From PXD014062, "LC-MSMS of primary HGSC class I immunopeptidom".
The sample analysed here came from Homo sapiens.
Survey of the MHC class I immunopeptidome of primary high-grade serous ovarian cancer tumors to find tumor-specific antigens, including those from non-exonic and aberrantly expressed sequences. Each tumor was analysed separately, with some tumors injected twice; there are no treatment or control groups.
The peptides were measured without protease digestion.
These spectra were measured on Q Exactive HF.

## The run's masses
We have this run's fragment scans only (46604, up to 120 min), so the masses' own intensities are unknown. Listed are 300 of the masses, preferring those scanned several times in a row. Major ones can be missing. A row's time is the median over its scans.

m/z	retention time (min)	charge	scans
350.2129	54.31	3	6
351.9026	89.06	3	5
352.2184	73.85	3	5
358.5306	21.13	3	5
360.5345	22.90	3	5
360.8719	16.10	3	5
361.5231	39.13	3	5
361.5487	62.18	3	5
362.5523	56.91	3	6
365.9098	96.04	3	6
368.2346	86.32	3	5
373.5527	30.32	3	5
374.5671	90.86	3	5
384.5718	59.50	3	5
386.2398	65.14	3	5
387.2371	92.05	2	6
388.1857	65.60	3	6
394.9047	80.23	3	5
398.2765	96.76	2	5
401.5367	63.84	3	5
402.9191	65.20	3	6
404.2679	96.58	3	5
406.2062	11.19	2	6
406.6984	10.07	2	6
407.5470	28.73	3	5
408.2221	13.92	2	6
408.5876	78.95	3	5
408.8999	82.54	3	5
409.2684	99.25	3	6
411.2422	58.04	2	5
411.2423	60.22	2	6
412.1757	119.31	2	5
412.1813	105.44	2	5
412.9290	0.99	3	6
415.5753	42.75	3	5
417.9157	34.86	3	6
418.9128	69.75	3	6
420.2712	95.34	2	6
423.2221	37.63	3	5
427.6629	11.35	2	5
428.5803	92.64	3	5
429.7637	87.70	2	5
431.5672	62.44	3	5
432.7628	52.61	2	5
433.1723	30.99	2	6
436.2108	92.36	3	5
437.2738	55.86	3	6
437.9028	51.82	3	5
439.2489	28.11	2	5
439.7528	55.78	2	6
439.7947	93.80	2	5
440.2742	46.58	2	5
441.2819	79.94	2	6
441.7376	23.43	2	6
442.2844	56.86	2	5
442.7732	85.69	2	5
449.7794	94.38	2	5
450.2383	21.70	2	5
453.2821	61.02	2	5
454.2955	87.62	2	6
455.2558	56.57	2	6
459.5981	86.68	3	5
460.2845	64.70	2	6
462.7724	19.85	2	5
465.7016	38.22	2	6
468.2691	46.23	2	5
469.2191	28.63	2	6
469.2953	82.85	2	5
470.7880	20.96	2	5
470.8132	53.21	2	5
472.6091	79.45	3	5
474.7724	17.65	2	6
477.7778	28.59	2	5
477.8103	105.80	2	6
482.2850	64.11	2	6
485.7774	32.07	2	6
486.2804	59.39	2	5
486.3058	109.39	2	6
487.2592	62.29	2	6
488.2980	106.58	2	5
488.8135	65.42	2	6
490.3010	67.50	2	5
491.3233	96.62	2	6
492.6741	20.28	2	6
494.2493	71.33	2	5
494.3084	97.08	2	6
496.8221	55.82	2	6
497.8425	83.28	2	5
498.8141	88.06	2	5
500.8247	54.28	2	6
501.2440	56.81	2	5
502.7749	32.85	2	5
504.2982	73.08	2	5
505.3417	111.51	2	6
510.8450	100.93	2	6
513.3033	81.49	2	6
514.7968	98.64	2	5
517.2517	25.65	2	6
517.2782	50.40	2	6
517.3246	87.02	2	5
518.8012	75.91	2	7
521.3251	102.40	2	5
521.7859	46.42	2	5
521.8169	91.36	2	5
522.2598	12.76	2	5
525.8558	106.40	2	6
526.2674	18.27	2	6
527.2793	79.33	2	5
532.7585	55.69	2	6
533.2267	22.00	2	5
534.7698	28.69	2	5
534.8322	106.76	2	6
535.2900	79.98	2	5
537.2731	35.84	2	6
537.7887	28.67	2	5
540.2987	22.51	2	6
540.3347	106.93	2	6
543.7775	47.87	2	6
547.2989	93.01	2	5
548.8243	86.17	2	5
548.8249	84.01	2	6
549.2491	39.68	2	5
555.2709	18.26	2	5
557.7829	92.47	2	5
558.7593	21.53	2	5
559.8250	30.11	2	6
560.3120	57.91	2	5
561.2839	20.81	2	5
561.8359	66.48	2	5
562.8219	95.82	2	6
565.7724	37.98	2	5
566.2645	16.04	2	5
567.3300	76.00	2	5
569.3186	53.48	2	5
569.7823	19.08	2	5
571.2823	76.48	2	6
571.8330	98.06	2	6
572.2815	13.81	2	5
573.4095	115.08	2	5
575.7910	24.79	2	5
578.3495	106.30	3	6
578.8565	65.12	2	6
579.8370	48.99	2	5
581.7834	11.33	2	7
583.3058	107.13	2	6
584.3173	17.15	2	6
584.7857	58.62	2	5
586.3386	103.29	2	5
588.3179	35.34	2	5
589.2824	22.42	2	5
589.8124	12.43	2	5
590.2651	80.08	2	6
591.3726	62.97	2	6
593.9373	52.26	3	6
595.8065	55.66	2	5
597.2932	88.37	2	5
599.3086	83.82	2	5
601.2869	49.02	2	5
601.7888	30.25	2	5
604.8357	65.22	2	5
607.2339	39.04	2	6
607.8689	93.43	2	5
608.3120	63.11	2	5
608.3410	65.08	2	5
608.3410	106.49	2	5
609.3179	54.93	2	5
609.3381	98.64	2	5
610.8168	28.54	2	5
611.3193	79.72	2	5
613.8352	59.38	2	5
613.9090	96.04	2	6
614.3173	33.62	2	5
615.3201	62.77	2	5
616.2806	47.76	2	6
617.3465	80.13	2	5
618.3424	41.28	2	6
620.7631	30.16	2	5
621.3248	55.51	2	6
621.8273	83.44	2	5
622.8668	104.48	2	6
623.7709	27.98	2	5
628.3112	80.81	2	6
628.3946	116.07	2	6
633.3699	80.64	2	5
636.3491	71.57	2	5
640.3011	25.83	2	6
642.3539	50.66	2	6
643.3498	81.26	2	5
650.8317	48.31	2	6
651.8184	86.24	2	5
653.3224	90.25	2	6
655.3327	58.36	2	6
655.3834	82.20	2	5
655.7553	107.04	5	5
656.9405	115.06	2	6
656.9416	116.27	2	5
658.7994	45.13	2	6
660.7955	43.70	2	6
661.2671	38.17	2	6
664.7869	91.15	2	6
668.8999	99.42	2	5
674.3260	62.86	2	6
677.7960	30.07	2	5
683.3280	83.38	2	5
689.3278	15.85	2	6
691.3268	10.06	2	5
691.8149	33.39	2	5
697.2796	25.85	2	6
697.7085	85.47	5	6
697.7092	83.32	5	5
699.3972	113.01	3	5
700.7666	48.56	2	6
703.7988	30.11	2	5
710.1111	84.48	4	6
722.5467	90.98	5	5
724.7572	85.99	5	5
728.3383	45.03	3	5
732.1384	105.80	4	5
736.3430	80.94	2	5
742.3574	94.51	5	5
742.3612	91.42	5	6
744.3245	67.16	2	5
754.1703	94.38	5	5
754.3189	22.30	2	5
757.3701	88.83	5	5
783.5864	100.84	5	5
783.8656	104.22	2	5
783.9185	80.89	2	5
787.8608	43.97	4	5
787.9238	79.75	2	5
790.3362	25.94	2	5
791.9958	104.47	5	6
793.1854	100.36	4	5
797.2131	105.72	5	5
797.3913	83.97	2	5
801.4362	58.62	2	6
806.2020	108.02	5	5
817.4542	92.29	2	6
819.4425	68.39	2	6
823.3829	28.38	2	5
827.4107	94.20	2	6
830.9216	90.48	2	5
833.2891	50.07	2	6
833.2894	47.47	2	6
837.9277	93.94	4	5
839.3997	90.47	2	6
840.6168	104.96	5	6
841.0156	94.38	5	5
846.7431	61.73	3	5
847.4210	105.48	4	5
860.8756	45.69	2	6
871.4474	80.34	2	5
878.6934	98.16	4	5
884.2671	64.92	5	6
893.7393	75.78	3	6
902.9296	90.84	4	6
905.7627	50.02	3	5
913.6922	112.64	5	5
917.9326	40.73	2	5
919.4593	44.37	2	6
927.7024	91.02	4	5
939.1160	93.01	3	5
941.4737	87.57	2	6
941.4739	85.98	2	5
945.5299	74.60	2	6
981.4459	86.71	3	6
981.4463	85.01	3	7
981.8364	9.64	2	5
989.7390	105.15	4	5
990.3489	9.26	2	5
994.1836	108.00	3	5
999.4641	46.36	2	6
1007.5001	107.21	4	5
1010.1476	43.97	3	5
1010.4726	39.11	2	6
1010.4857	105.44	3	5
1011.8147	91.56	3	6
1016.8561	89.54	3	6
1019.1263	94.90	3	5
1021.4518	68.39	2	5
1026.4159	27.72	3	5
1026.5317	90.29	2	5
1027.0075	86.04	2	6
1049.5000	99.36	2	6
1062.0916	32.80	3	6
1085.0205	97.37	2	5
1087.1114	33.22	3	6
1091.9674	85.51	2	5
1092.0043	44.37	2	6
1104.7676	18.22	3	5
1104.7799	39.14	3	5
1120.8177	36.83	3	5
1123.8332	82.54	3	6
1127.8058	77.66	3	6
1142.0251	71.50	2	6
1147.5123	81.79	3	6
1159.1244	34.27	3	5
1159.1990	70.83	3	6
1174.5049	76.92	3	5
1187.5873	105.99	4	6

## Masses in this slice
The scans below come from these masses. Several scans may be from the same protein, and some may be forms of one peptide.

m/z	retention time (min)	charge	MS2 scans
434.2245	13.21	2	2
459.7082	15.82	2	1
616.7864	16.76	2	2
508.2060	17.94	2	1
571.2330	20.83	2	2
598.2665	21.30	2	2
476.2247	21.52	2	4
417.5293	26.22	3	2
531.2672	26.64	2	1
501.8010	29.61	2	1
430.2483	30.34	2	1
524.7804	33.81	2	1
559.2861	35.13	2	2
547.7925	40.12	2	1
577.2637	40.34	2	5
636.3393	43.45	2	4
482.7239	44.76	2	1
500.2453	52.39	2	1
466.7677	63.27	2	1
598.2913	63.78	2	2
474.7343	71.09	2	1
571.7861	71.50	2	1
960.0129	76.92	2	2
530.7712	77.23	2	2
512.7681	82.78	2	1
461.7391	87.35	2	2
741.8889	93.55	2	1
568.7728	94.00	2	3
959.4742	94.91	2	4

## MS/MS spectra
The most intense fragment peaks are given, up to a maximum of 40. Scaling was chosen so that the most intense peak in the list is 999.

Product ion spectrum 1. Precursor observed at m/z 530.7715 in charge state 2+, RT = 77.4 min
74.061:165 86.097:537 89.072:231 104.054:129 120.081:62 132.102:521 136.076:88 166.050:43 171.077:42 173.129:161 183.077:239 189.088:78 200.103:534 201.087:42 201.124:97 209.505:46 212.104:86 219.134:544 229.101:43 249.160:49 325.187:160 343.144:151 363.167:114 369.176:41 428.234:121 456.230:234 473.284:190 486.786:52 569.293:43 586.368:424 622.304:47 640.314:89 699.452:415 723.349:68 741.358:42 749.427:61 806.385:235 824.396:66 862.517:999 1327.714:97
Assignment: MPNLPSTTSL
Estimated confidence: 99%
Protein: Mucin-16 (MUC16, Q8WXI7)
Peak labels:
y1+: 132.102
y2+: 219.134
b2+: 229.101
b3+: 343.144
b4+: 456.230
b6+: 640.314
b7+: 741.358
y2-H2O+: 201.124
b6-H2O+: 622.304
b7-H2O+: 723.349
b8-H2O+: 824.396
a4+: 428.234
internal-PNL: 325.187
T immonium: 74.061
L/I immonium: 86.097
M immonium: 104.054
Probably mixed in: AQYLINARL [z=2] - b2+ 200.103, b3+ 363.167, y4+ 473.284, y5+ 586.368, y6+ 699.452, y7+ 862.517

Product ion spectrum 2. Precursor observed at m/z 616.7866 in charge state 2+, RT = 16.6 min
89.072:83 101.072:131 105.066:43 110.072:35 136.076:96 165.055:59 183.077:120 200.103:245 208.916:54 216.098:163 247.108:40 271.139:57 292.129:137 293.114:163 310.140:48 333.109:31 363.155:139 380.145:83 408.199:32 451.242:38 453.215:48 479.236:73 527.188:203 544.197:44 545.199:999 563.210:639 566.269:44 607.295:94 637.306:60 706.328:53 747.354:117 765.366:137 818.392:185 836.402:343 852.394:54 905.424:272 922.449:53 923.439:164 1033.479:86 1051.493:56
Assignment: AQAAHQGTASQY
Estimated confidence: 99%
Protein: Copine-1 (CPNE1, Q99829)
Peak labels:
y2+: 310.140
y10+: 1033.479
b2+: 200.103
b3+: 271.139
b5+: 479.236
b6+: 607.295
b8+: 765.366
b9+: 836.402
b10+: 923.439
b11+: 1051.493
y2-H2O+: 292.129
y2-NH3+: 293.114
y3-NH3+: 380.145
b2-NH3+: 183.077
b8-H2O+: 747.354
b9-H2O+: 818.392
b10-H2O+: 905.424
b10-H2O++: 453.215
a5+: 451.242
internal-SQ: 216.098
internal-QAAH: 408.199
Q immonium: 101.072
H immonium: 110.072
Y immonium: 136.076

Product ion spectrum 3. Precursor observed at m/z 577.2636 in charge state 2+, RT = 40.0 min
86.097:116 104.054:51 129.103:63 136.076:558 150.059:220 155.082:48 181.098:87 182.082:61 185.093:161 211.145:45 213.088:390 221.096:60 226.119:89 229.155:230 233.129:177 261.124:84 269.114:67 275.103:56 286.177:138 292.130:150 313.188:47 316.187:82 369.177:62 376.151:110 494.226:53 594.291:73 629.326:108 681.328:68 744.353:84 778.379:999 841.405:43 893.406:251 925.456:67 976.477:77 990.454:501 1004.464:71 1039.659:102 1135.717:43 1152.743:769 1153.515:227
Assignment: YPDPSKASSAM
Estimated confidence: 99%
Protein: Mucin-16 (MUC16, Q8WXI7)
Peak labels:
y1+: 150.059
y2+: 221.096
y6+: 594.291
y7+: 681.328
y8+: 778.379
y9+: 893.406
y10+: 990.454
b2+: 261.124
b3+: 376.151
b10+: 1004.464
b10-NH3++: 494.226
a2+: 233.129
a10+: 976.477
precursor+: 1153.515
internal-PS: 185.093
internal-PD: 213.088
internal-PSK: 313.188
M immonium: 104.054
Y immonium: 136.076

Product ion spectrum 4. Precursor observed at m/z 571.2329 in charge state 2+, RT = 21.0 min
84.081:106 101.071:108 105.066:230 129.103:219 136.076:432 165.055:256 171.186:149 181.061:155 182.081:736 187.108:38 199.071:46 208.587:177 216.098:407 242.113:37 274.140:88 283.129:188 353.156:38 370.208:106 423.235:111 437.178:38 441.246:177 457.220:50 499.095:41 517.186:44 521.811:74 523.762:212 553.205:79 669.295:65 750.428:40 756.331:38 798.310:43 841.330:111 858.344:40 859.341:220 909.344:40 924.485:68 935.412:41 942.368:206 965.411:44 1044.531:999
Assignment: SQQSHTSCTY
Estimated confidence: 99%
Protein: Forkhead box protein J3 (FOXJ3, Q9UPW0)
Peak labels:
y1+: 182.081
y2+: 283.129
y7+: 798.310
b2+: 216.098
b6+: 669.295
b7+: 756.331
b8+: 859.341
y8-NH3+: 909.344
b2-NH3+: 199.071
b8-H2O+: 841.330
b9-H2O+: 942.368
internal-QSH: 353.156
Q immonium: 101.071
Y immonium: 136.076

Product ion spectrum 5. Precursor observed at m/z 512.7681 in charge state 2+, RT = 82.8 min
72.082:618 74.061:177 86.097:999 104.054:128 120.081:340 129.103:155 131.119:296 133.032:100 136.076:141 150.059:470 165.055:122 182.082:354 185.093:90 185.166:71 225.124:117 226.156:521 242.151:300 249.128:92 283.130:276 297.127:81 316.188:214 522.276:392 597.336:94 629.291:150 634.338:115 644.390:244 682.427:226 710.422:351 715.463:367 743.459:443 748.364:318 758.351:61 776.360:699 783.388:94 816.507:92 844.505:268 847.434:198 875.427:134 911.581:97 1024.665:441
Assignment: LQFNPKFM
Estimated confidence: 95%
Protein: WD repeat-containing protein 82 (WDR82, Q6UXN9)
Peak labels:
y1+: 150.059
y2+: 297.127
y4+: 522.276
y6+: 783.388
b2+: 242.151
b2-NH3+: 225.124
L/I immonium: 86.097
M immonium: 104.054
F immonium: 120.081

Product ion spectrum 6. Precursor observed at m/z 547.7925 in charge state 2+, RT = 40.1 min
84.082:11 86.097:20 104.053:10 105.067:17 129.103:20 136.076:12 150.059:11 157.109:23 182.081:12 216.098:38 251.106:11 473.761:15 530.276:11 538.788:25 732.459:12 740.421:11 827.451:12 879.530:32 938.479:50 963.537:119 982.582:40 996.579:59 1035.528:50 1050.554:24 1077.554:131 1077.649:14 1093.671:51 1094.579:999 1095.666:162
Assignment: RPVRTFSTM
Estimated confidence: 90%
Protein: Mucin-16 (MUC16, Q8WXI7)
Peak labels:
y1+: 150.059
y2+: 251.106
y8+: 938.479
b6-NH3+: 740.421
b7-NH3+: 827.451
precursor-H2O++: 538.788
precursor+: 1094.579
M immonium: 104.053

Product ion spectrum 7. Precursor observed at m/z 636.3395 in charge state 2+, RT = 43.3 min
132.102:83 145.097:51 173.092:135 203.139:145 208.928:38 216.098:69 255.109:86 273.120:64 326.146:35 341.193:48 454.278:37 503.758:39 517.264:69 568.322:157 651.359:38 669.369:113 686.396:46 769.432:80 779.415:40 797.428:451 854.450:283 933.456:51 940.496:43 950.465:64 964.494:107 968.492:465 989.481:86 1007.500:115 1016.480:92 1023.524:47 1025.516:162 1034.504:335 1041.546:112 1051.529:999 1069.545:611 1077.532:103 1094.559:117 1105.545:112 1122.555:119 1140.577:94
Assignment: SPRLNTQGNTAL
Estimated confidence: 99%
Protein: Mucin-16 (MUC16, Q8WXI7)
Peak labels:
y1+: 132.102
y2+: 203.139
b3+: 341.193
b4+: 454.278
b5+: 568.322
b6+: 669.369
b7+: 797.428
b8+: 854.450
b9+: 968.492
b10+: 1069.545
b11+: 1140.577
b6-H2O+: 651.359
b7-H2O+: 779.415
b10-H2O+: 1051.529
a7+: 769.432
a9+: 940.496
a10+: 1041.546
internal-TA-CO: 145.097
internal-TA: 173.092
internal-NT: 216.098
internal-GNT-H2O: 255.109
internal-GNT: 273.120

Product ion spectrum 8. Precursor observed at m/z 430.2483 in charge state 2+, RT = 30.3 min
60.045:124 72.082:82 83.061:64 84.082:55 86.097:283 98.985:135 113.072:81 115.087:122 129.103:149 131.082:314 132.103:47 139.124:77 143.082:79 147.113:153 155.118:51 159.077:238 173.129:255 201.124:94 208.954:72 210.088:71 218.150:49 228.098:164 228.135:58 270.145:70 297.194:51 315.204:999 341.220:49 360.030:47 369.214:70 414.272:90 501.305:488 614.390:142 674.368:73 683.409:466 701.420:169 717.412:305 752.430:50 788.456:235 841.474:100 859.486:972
Assignment: ASSISVPAK
Estimated confidence: 99%
Protein: Mucin-16 (MUC16, Q8WXI7)
Peak labels:
y1+: 147.113
y2+: 218.150
y3+: 315.204
y4+: 414.272
y5+: 501.305
y6+: 614.390
y7+: 701.420
y8+: 788.456
b2+: 159.077
y1-H2O+: 129.103
y2-NH3+: 201.124
y3-H2O+: 297.194
y7-H2O+: 683.409
b3-H2O+: 228.098
a2+: 131.082
precursor+: 859.486
S immonium: 60.045
V immonium: 72.082
K-NH3 immonium: 84.082
L/I immonium: 86.097

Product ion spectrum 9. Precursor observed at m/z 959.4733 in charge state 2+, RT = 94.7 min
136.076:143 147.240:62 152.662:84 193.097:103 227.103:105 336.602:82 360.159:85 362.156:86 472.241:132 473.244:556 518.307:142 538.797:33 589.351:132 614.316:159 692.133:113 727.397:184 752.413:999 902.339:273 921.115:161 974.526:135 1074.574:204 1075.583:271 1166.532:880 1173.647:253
Assignment: PGLLHAYPPQVYGYDDL
Estimated confidence: 90%
Protein: Ubiquitin-associated protein 2-like (UBAP2L, Q14157)
Peak labels:
y3+: 362.156
y10+: 1166.532
b5+: 518.307
b6+: 589.351
b7+: 752.413
b10+: 1074.574
b11+: 1173.647
Y immonium: 136.076
b10+ isotope: 1075.583

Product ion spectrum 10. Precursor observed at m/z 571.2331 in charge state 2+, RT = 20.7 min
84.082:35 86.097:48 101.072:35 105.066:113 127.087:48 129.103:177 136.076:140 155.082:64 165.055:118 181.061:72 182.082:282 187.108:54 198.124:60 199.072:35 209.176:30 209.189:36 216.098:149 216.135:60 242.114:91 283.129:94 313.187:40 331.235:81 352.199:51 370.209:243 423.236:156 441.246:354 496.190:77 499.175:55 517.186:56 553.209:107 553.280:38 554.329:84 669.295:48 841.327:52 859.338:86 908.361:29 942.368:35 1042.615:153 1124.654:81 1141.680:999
The same precursor as scan 4 and at about the same time. Shared peaks include that scan's b2+, b6+, b8+, y1+ and y2+.
Assignment: SQQSHTSCTY
Estimated confidence: 90%
Protein: Forkhead box protein J3 (FOXJ3, Q9UPW0)
Peak labels:
y1+: 182.082
y2+: 283.129
b2+: 216.098
b6+: 669.295
b8+: 859.338
y8-H2O+: 908.361
b2-NH3+: 199.072
b8-H2O+: 841.327
b9-H2O+: 942.368
Q immonium: 101.072
Y immonium: 136.076

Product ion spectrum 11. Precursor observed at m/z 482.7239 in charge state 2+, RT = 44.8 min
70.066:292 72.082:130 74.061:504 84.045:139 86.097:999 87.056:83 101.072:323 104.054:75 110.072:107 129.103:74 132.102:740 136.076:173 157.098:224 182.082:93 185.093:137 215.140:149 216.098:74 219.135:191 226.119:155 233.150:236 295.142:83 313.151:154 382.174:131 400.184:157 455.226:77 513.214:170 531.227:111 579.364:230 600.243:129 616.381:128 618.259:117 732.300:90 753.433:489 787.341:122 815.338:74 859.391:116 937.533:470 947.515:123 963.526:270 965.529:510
Assignment: SPQSMSNTL
Estimated confidence: 99%
Protein: Mucin-16 (MUC16, Q8WXI7)
Peak labels:
y1+: 132.102
y2+: 233.150
b2+: 185.093
b3+: 313.151
b4+: 400.184
b5+: 531.227
b6+: 618.259
b7+: 732.300
y2-H2O+: 215.140
b3-H2O+: 295.142
b4-H2O+: 382.174
b5-H2O+: 513.214
b6-H2O+: 600.243
b8-H2O+: 815.338
a2+: 157.098
internal-QS: 216.098
internal-PQ: 226.119
P immonium: 70.066
T immonium: 74.061
Q-NH3 immonium: 84.045
L/I immonium: 86.097
N immonium: 87.056
Q immonium: 101.072
M immonium: 104.054

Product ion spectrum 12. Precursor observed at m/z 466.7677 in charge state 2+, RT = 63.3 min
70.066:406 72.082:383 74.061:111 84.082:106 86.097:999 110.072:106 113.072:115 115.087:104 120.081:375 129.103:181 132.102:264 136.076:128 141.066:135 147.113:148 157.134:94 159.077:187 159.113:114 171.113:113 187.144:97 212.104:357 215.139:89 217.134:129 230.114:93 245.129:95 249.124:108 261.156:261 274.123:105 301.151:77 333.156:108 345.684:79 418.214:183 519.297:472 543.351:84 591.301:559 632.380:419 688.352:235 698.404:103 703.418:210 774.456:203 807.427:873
Assignment: GTAALGCLVK
Estimated confidence: 99%
Protein: Immunoglobulin gamma-1 heavy chain (P0DOX5) (or a close relative)
Peak labels:
y1+: 147.113
y5+: 519.297
y6+: 632.380
y7+: 703.418
y8+: 774.456
b2+: 159.077
b3+: 230.114
b4+: 301.151
y1-H2O+: 129.103
b2-H2O+: 141.066
b3-H2O+: 212.104
internal-LG: 171.113
internal-LGC: 274.123
V immonium: 72.082
T immonium: 74.061
K-NH3 immonium: 84.082
L/I immonium: 86.097

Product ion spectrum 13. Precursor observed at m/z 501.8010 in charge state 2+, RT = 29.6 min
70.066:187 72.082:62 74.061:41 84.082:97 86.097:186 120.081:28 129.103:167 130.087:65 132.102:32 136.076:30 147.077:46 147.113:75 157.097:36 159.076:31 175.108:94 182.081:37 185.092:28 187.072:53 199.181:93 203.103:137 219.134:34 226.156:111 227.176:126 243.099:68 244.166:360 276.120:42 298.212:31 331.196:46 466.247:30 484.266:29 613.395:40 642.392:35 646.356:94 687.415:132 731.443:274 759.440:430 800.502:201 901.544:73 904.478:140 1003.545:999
Assignment: TTISRSIPK
Estimated confidence: 99%
Protein: Mucin-16 (MUC16, Q8WXI7)
Peak labels:
y1+: 147.113
y2+: 244.166
y6+: 687.415
y7+: 800.502
y8+: 901.544
b2+: 203.103
b6+: 646.356
b7+: 759.440
y1-H2O+: 129.103
y1-NH3+: 130.087
y2-H2O+: 226.156
b2-H2O+: 185.092
a1+: 74.061
a2+: 175.108
a7+: 731.443
P immonium: 70.066
K-NH3 immonium: 84.082
L/I immonium: 86.097

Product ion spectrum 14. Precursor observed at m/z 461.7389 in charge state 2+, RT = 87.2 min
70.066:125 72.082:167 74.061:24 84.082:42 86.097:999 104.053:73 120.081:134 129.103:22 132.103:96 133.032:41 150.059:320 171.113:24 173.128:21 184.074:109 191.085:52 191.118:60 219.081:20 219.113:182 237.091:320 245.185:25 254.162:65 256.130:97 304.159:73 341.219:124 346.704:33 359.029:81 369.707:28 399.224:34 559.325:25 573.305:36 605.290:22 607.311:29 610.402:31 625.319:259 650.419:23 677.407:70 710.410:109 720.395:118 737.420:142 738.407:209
Assignment: FAVPTGISM
Estimated confidence: 99%
Protein: Mucin-16 (MUC16, Q8WXI7)
Peak labels:
y1+: 150.059
y2+: 237.091
b2+: 219.113
b6+: 573.305
y2-H2O+: 219.081
a2+: 191.118
internal-AV: 171.113
internal-PTG: 256.130
P immonium: 70.066
V immonium: 72.082
T immonium: 74.061
L/I immonium: 86.097
M immonium: 104.053
F immonium: 120.081

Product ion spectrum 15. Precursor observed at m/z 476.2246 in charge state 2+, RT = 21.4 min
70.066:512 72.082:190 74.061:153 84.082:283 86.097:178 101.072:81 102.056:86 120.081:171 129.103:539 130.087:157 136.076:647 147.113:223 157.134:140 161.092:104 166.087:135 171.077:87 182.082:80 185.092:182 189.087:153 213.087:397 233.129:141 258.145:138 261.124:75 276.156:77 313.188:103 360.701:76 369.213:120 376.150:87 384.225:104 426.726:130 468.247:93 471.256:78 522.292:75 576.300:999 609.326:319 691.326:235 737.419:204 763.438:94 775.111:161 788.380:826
Compared with scan 3, the neutral mass is about 202.08 Da lighter. The peaks in common include scan 3's b2+ and b3+. Shifted by that mass: scan 3's y8+ to 576.300 (y6+ here), y9+ to 691.326 (y7+ here), y10+ to 788.380 (y8+ here).
Assignment: YPDPSKASS
Estimated confidence: 90%
Protein: Mucin-16 (MUC16, Q8WXI7)
Peak labels:
y6+: 576.300
y7+: 691.326
y8+: 788.380
b2+: 261.124
b3+: 376.150
a2+: 233.129
internal-PS: 185.092
internal-PD: 213.087
internal-PSK: 313.188
internal-PSKA: 384.225
internal-PSKAS: 471.256
P immonium: 70.066
K-NH3 immonium: 84.082
Y immonium: 136.076

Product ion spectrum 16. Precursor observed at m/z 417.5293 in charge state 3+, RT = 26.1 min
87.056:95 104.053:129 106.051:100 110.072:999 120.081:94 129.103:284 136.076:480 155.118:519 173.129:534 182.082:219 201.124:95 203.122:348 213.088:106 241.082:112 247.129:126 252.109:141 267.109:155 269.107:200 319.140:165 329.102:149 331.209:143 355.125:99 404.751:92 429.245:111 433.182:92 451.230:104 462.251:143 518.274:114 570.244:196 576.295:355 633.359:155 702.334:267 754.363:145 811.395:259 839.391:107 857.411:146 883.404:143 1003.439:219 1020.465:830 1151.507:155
Assignment: VMHEALHNHY
Estimated confidence: 99%
Protein: Immunoglobulin gamma-1 heavy chain (P0DOX5) (or a close relative)
Peak labels:
y1+: 182.082
y2+: 319.140
y3+: 433.182
y4+: 570.244
y6+: 754.363
y7+: 883.404
y8+: 1020.465
y9+: 1151.507
y8-NH3+: 1003.439
a2+: 203.122
internal-HN: 252.109
internal-HE: 267.109
internal-MH: 269.107
internal-HEAL: 451.230
N immonium: 87.056
M immonium: 104.053
H immonium: 110.072
Y immonium: 136.076

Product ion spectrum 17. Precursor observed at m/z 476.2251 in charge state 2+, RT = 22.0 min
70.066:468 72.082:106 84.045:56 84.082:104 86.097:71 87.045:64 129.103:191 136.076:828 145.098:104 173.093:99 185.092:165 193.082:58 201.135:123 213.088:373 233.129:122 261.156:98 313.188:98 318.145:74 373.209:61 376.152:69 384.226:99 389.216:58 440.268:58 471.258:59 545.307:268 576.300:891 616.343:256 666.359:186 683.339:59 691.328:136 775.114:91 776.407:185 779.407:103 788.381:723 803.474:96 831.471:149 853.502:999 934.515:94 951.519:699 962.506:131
The same precursor as scan 15. The peaks in common include that scan's b3+, y6+, y7+ and y8+.
Assignment: YPDPSKASS
Estimated confidence: 99%
Protein: Mucin-16 (MUC16, Q8WXI7)
Peak labels:
y2+: 193.082
y6+: 576.300
y7+: 691.328
y8+: 788.381
b3+: 376.152
a2+: 233.129
internal-PSK: 313.188
internal-PSKA: 384.226
internal-PSKAS: 471.258
P immonium: 70.066
K-NH3 immonium: 84.082
Y immonium: 136.076
Probably mixed in: ATYAGVGANK [z=2] - b2+ 173.093, y2+ 261.156, y4+ 389.216, y6+ 545.307, y7+ 616.343, y8+ 779.407

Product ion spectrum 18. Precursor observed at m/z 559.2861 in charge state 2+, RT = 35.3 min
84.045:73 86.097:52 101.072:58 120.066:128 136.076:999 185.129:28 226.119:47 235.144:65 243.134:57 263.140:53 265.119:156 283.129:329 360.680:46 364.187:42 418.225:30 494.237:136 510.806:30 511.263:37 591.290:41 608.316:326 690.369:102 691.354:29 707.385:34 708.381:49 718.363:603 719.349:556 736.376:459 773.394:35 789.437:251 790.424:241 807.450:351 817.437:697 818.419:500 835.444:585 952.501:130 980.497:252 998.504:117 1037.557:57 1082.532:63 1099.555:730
Assignment: QPREPQVYT
Estimated confidence: 99%
Protein: Immunoglobulin gamma-1 heavy chain (P0DOX5) (or a close relative)
Peak labels:
y1+: 120.066
y2+: 283.129
b2+: 226.119
b4+: 511.263
b5+: 608.316
b6+: 736.376
b7+: 835.444
b7++: 418.225
b8+: 998.504
y2-H2O+: 265.119
y3-H2O+: 364.187
b4-NH3+: 494.237
b5-NH3+: 591.290
b6-H2O+: 718.363
b6-NH3+: 719.349
b7-H2O+: 817.437
b7-NH3+: 818.419
b8-H2O+: 980.497
a1+: 101.072
a6+: 708.381
a7+: 807.450
internal-VY-CO: 235.144
internal-VY: 263.140
internal-PREPQV: 707.385
E-H2O immonium: 84.045
Y immonium: 136.076

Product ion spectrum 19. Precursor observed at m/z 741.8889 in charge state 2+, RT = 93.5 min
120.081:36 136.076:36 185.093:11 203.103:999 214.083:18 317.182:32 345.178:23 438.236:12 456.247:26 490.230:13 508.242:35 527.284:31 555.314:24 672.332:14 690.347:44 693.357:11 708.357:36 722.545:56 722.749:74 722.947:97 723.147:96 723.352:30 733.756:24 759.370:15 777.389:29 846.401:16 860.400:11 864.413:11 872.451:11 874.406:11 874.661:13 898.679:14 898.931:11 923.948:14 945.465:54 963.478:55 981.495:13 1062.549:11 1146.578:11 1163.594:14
Assignment: SSGLYSLSSVVTVPS
Estimated confidence: 90%
Protein: Immunoglobulin gamma-1 heavy chain (P0DOX5) (or a close relative)
Peak labels:
y2+: 203.103
b4+: 345.178
b5+: 508.242
b7+: 708.357
b10+: 981.495
y2-H2O+: 185.093
b3-H2O+: 214.083
b5-H2O+: 490.230
b7-H2O+: 690.347
b9-H2O+: 864.413
b10-H2O+: 963.478
b11-H2O+: 1062.549
b12-H2O+: 1163.594
a4+: 317.182
Y immonium: 136.076

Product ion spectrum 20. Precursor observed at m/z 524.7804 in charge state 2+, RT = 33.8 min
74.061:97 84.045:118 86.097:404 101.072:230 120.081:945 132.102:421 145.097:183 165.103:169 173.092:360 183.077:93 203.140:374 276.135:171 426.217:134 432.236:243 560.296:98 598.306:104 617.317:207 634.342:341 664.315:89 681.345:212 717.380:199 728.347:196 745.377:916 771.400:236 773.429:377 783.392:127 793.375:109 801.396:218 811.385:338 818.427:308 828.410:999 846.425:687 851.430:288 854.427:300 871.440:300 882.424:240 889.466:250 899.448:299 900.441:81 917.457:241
Assignment: FQRQGQTAL
Estimated confidence: 99%
Protein: Mucin-16 (MUC16, Q8WXI7)
Peak labels:
y1+: 132.102
y2+: 203.140
y7+: 773.429
b2+: 276.135
b3+: 432.236
b4+: 560.296
b5+: 617.317
b6+: 745.377
b7+: 846.425
b8+: 917.457
b6-NH3+: 728.347
b7-H2O+: 828.410
b8-H2O+: 899.448
b8-NH3+: 900.441
a6+: 717.380
a7+: 818.427
a8+: 889.466
internal-TA-CO: 145.097
internal-TA: 173.092
T immonium: 74.061
Q-NH3 immonium: 84.045
L/I immonium: 86.097
Q immonium: 101.072
F immonium: 120.081

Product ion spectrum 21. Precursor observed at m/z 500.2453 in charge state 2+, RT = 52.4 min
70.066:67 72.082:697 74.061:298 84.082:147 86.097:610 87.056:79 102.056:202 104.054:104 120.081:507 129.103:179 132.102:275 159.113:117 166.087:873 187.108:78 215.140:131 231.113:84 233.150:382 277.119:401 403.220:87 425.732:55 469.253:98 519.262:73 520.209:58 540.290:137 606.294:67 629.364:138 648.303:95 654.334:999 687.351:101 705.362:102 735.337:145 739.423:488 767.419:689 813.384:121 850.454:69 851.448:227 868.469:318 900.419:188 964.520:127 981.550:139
Assignment: VSKTTGMEF
Estimated confidence: 99%
Protein: Mucin-16 (MUC16, Q8WXI7)
Peak labels:
y1+: 166.087
y7+: 813.384
y8+: 900.419
b2+: 187.108
b7+: 705.362
y2-H2O+: 277.119
b7-H2O+: 687.351
a2+: 159.113
V immonium: 72.082
T immonium: 74.061
K-NH3 immonium: 84.082
E immonium: 102.056
M immonium: 104.054
F immonium: 120.081
Probably mixed in: RPTNANLTL [z=2] - y1+ 132.102, y2+ 233.150, b4+ 469.253, b5+ 540.290, b6+ 654.334, b7+ 767.419, b8+ 868.469

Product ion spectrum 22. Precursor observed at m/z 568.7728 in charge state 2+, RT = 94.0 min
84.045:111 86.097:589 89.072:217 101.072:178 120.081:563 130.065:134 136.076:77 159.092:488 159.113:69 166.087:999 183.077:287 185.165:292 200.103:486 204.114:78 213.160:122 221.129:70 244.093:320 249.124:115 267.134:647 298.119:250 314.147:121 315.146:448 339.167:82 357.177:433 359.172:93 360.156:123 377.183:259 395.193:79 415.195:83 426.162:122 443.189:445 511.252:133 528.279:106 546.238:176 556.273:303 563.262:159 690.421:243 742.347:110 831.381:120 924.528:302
Assignment: AQNEIWQTF
Estimated confidence: 99%
Protein: V-type proton ATPase 116 kDa subunit a 3 (TCIRG1, Q13488)
Peak labels:
y1+: 166.087
y2+: 267.134
y3+: 395.193
b2+: 200.103
b3+: 314.147
b4+: 443.189
b5+: 556.273
b6+: 742.347
y2-H2O+: 249.124
y3-H2O+: 377.183
y4-H2O+: 563.262
b2-NH3+: 183.077
b4-NH3+: 426.162
a4+: 415.195
a5+: 528.279
internal-NE: 244.093
internal-WQ: 315.146
internal-NEI-H2O: 339.167
internal-NEI: 357.177
E-H2O immonium: 84.045
L/I immonium: 86.097
Q immonium: 101.072
F immonium: 120.081
W immonium: 159.092

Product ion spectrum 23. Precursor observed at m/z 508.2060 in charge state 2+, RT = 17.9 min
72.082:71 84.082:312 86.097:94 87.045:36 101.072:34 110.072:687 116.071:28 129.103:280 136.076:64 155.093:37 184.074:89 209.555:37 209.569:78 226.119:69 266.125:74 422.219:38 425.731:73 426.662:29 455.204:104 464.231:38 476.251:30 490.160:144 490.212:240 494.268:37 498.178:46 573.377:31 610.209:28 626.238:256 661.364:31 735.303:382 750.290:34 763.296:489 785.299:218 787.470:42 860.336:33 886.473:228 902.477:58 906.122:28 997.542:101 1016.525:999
Assignment: HQADACHAY
Estimated confidence: 90%
Protein: Legumain (LGMN, Q99538)
Peak labels:
y7+: 750.290
b2+: 266.125
b6+: 626.238
b7+: 763.296
y8-H2O+: 860.336
a7+: 735.303
Q immonium: 101.072
H immonium: 110.072
Y immonium: 136.076

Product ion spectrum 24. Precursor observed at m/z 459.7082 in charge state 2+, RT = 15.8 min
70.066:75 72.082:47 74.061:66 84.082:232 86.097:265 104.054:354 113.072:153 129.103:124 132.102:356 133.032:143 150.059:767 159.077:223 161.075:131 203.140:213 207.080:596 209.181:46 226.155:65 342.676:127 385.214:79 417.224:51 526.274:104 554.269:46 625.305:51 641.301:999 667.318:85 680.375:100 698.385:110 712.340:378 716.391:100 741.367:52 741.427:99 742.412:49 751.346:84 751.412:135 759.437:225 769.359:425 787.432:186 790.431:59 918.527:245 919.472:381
Assignment: SPRGQDAGM
Estimated confidence: 99%
Protein: Alpha-N-acetylgalactosaminide alpha-2,6-sialyltransferase 1 (ST6GALNAC1, Q9NSC7)
Peak labels:
y1+: 150.059
y2+: 207.080
b5+: 526.274
b6+: 641.301
b7+: 712.340
b8+: 769.359
b8-H2O+: 751.346
a8+: 741.367
internal-PRGQD: 554.269
internal-PRGQDA: 625.305
P immonium: 70.066
M immonium: 104.054

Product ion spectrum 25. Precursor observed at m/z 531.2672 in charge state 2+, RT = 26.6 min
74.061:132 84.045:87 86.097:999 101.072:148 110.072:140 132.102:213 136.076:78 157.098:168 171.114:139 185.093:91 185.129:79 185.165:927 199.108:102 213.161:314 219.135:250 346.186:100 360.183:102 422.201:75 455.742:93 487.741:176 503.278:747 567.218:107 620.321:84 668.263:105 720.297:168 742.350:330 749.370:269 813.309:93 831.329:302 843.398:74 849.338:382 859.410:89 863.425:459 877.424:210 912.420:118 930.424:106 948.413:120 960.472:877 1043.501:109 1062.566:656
Assignment: TPNSRGETSL
Estimated confidence: 99%
Protein: Mucin-16 (MUC16, Q8WXI7)
Peak labels:
y1+: 132.102
y2+: 219.135
y8+: 863.425
y9+: 960.472
b2+: 199.108
b7+: 742.350
b8+: 843.398
b8++: 422.201
b9+: 930.424
b9-H2O+: 912.420
a1+: 74.061
a2+: 171.114
E-H2O immonium: 84.045
L/I immonium: 86.097

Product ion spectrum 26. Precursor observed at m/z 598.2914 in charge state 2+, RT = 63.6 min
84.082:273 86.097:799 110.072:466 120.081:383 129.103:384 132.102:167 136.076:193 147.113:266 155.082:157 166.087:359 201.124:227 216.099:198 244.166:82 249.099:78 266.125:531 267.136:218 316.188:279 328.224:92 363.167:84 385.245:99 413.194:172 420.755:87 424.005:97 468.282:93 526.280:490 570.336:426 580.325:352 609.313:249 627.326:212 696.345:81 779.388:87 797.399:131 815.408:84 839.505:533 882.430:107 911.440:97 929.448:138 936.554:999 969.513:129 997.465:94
Assignment: HQFITSTNTF
Estimated confidence: 99%
Protein: Mucin-16 (MUC16, Q8WXI7)
Peak labels:
y1+: 166.087
y2+: 267.136
b2+: 266.125
b3+: 413.194
b4+: 526.280
b5+: 627.326
b7+: 815.408
b8+: 929.448
y3-H2O+: 363.167
b2-NH3+: 249.099
b5-H2O+: 609.313
b6-H2O+: 696.345
b7-H2O+: 797.399
b8-H2O+: 911.440
internal-TN: 216.099
L/I immonium: 86.097
H immonium: 110.072
F immonium: 120.081

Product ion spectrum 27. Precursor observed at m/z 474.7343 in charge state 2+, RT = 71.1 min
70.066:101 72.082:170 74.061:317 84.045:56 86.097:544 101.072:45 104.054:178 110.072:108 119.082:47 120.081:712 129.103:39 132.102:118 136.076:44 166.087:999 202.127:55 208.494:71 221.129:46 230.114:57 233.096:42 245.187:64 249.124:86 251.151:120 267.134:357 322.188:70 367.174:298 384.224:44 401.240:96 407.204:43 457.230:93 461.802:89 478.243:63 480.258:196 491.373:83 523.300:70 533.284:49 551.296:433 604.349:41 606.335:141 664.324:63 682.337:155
Assignment: TQHLAMTF
Estimated confidence: 99%
Protein: Importin-7 (IPO7, O95373)
Peak labels:
y1+: 166.087
y2+: 267.134
b2+: 230.114
b3+: 367.174
b4+: 480.258
b5+: 551.296
b6+: 682.337
y2-H2O+: 249.124
b5-H2O+: 533.284
b6-H2O+: 664.324
a1+: 74.061
a5+: 523.300
internal-MT: 233.096
internal-HL: 251.151
internal-HLA: 322.188
Q-NH3 immonium: 84.045
L/I immonium: 86.097
Q immonium: 101.072
M immonium: 104.054
H immonium: 110.072
F immonium: 120.081

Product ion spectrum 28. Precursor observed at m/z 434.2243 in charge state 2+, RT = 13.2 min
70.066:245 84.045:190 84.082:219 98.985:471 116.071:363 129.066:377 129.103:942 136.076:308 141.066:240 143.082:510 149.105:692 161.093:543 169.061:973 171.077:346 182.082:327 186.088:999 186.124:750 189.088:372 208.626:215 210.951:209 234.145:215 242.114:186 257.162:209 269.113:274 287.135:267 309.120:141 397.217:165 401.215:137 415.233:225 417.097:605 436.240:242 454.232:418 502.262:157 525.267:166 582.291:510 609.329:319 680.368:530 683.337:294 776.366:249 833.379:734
Assignment: STASSSLSK
Estimated confidence: 90%
Protein: Mucin-16 (MUC16, Q8WXI7)
Peak labels:
y2+: 234.145
b2+: 189.088
y1-H2O+: 129.103
y4-H2O++: 208.626
b2-H2O+: 171.077
b3-H2O+: 242.114
a2+: 161.093
K-NH3 immonium: 84.082
Probably mixed in: GQTGAGKSY [z=2] - y1+ 182.082, b2+ 186.088, y2+ 269.113, b3+ 287.135, y4+ 454.232, y5+ 525.267, y6+ 582.291, y7+ 683.337

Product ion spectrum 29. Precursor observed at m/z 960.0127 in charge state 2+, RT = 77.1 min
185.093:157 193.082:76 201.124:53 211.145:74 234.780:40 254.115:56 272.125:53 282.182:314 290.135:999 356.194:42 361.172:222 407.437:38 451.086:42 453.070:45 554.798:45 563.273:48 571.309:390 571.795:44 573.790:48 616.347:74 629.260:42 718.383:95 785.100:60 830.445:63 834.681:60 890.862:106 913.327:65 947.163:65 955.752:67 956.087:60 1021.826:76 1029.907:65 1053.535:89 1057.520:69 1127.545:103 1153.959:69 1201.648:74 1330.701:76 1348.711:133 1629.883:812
Assignment: VTVSSASTKGPSVFPLAPSS
Estimated confidence: 90%
Protein: Immunoglobulin gamma-1 heavy chain (P0DOX5)
Peak labels:
y2+: 193.082
y3+: 290.135
y4+: 361.172
y6+: 571.309
y7+: 718.383
b2+: 201.124
b13+: 1201.648
b14+: 1348.711
b17+: 1629.883
y3-H2O+: 272.125
b3-H2O+: 282.182
b14-H2O+: 1330.701
internal-PS: 185.093
internal-PL: 211.145

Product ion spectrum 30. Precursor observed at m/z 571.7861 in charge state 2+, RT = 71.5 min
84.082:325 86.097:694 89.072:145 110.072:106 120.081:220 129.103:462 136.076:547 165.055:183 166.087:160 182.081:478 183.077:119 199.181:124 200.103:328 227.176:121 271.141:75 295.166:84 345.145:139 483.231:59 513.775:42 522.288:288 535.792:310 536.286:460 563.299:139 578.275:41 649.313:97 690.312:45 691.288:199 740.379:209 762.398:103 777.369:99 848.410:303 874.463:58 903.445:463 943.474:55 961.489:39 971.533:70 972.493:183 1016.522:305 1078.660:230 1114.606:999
Assignment: AQAQKCFALY
Estimated confidence: 99%
Protein: Mitochondrial import receptor subunit TOM70 (TOMM70, O94826)
Peak labels:
y1+: 182.081
y2+: 295.166
y8+: 943.474
b2+: 200.103
b3+: 271.141
b7+: 777.369
b8+: 848.410
b9+: 961.489
b2-NH3+: 183.077
K-NH3 immonium: 84.082
L/I immonium: 86.097
F immonium: 120.081
Y immonium: 136.076

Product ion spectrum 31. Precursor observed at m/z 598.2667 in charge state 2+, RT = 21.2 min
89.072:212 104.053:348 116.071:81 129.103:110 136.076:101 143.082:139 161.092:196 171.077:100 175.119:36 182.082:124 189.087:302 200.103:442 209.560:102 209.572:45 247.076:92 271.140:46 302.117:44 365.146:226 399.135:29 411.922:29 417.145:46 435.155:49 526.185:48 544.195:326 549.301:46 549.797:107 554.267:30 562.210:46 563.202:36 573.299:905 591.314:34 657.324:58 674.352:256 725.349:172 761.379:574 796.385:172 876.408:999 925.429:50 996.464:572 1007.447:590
Assignment: STMDSTPATER
Estimated confidence: 99%
Protein: Mucin-16 (MUC16, Q8WXI7)
Peak labels:
y1+: 175.119
y5+: 573.299
y6+: 674.352
y7+: 761.379
y8+: 876.408
y9+: 1007.447
b2+: 189.087
b4+: 435.155
y6-NH3+: 657.324
b2-H2O+: 171.077
b3-H2O+: 302.117
b4-H2O+: 417.145
a2+: 161.092
internal-MD: 247.076
M immonium: 104.053

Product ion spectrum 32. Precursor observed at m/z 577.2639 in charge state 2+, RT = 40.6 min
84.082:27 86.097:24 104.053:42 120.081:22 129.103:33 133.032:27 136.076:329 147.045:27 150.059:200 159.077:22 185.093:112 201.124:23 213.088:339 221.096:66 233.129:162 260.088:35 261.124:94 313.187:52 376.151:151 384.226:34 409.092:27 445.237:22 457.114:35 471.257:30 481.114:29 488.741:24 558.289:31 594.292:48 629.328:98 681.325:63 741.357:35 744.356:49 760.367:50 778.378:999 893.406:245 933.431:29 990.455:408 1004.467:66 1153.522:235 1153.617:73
The same precursor as scan 3. Recurring here: that scan's b10+, y1+, y2+, y6+, y7+, y8+, y9+ and y10+.
Assignment: YPDPSKASSAM
Estimated confidence: 99%
Protein: Mucin-16 (MUC16, Q8WXI7)
Peak labels:
y1+: 150.059
y2+: 221.096
y6+: 594.292
y7+: 681.325
y8+: 778.378
y9+: 893.406
y10+: 990.455
b2+: 261.124
b3+: 376.151
b9+: 933.431
b10+: 1004.467
y8-H2O+: 760.367
b7-H2O+: 741.357
a2+: 233.129
precursor+: 1153.522
internal-AS: 159.077
internal-PS: 185.093
internal-PD: 213.088
internal-PSK: 313.187
internal-PSKA: 384.226
internal-PSKAS: 471.257
internal-PSKASS: 558.289
K-NH3 immonium: 84.082
M immonium: 104.053
Y immonium: 136.076

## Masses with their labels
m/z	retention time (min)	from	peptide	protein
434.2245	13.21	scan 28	STASSSLSK	MUC16
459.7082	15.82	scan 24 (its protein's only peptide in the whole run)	SPRGQDAGM	ST6GALNAC1 (rests on one peptide)
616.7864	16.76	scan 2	AQAAHQGTASQY	CPNE1
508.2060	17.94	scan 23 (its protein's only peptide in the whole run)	HQADACHAY	LGMN (rests on one peptide)
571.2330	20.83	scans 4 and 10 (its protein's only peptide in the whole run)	SQQSHTSCTY	FOXJ3 (rests on one peptide)
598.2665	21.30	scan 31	STMDSTPATER	MUC16
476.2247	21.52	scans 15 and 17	YPDPSKASS	MUC16
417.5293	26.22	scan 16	VMHEALHNHY	Immunoglobulin gamma-1 heavy chain (P0DOX5) (or a close relative)
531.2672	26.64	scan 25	TPNSRGETSL	MUC16
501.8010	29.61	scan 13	TTISRSIPK	MUC16
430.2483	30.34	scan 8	ASSISVPAK	MUC16
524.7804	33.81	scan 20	FQRQGQTAL	MUC16
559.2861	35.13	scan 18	QPREPQVYT	Immunoglobulin gamma-1 heavy chain (P0DOX5) (or a close relative)
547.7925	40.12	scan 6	RPVRTFSTM	MUC16
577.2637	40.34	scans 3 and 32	YPDPSKASSAM	MUC16
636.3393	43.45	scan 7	SPRLNTQGNTAL	MUC16
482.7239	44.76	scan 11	SPQSMSNTL	MUC16
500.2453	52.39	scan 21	VSKTTGMEF	MUC16
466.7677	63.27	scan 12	GTAALGCLVK	Immunoglobulin gamma-1 heavy chain (P0DOX5) (or a close relative)
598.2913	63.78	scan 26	HQFITSTNTF	MUC16
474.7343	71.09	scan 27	TQHLAMTF	IPO7
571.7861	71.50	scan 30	AQAQKCFALY	TOMM70
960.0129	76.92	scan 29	VTVSSASTKGPSVFPLAPSS	Immunoglobulin gamma-1 heavy chain (P0DOX5)
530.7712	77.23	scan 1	MPNLPSTTSL	MUC16
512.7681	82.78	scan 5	LQFNPKFM	WDR82
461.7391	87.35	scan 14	FAVPTGISM	MUC16
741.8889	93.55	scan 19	SSGLYSLSSVVTVPS	Immunoglobulin gamma-1 heavy chain (P0DOX5) (or a close relative)
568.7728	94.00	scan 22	AQNEIWQTF	TCIRG1
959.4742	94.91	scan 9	PGLLHAYPPQVYGYDDL	UBAP2L

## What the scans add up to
- Scans 1, 3, 6, 7, 8, 11, 13, 14, 15, 17, 20, 21, 25, 26, 28, 31 and 32: 15 peptides of Mucin-16 (MUC16, Q8WXI7). These scans cover residues 245-254, 603-611, 1192-1201, 1720-1731, 2470-2478, 2923-2931, 2994-3004, 3145-3153, 3336-3344, 3562-3572, 3850-3858, 4357-4366, 4800-4808 and 4870-4878 of its 14507 residues.
- Scans 12, 16, 18, 19 and 29: 5 peptides of Immunoglobulin gamma-1 heavy chain (P0DOX5). These scans cover residues 115-134, 140-149, 178-192, 344-352 and 429-438 of its 449 residues. 4 of the peptides could also come from a close relative.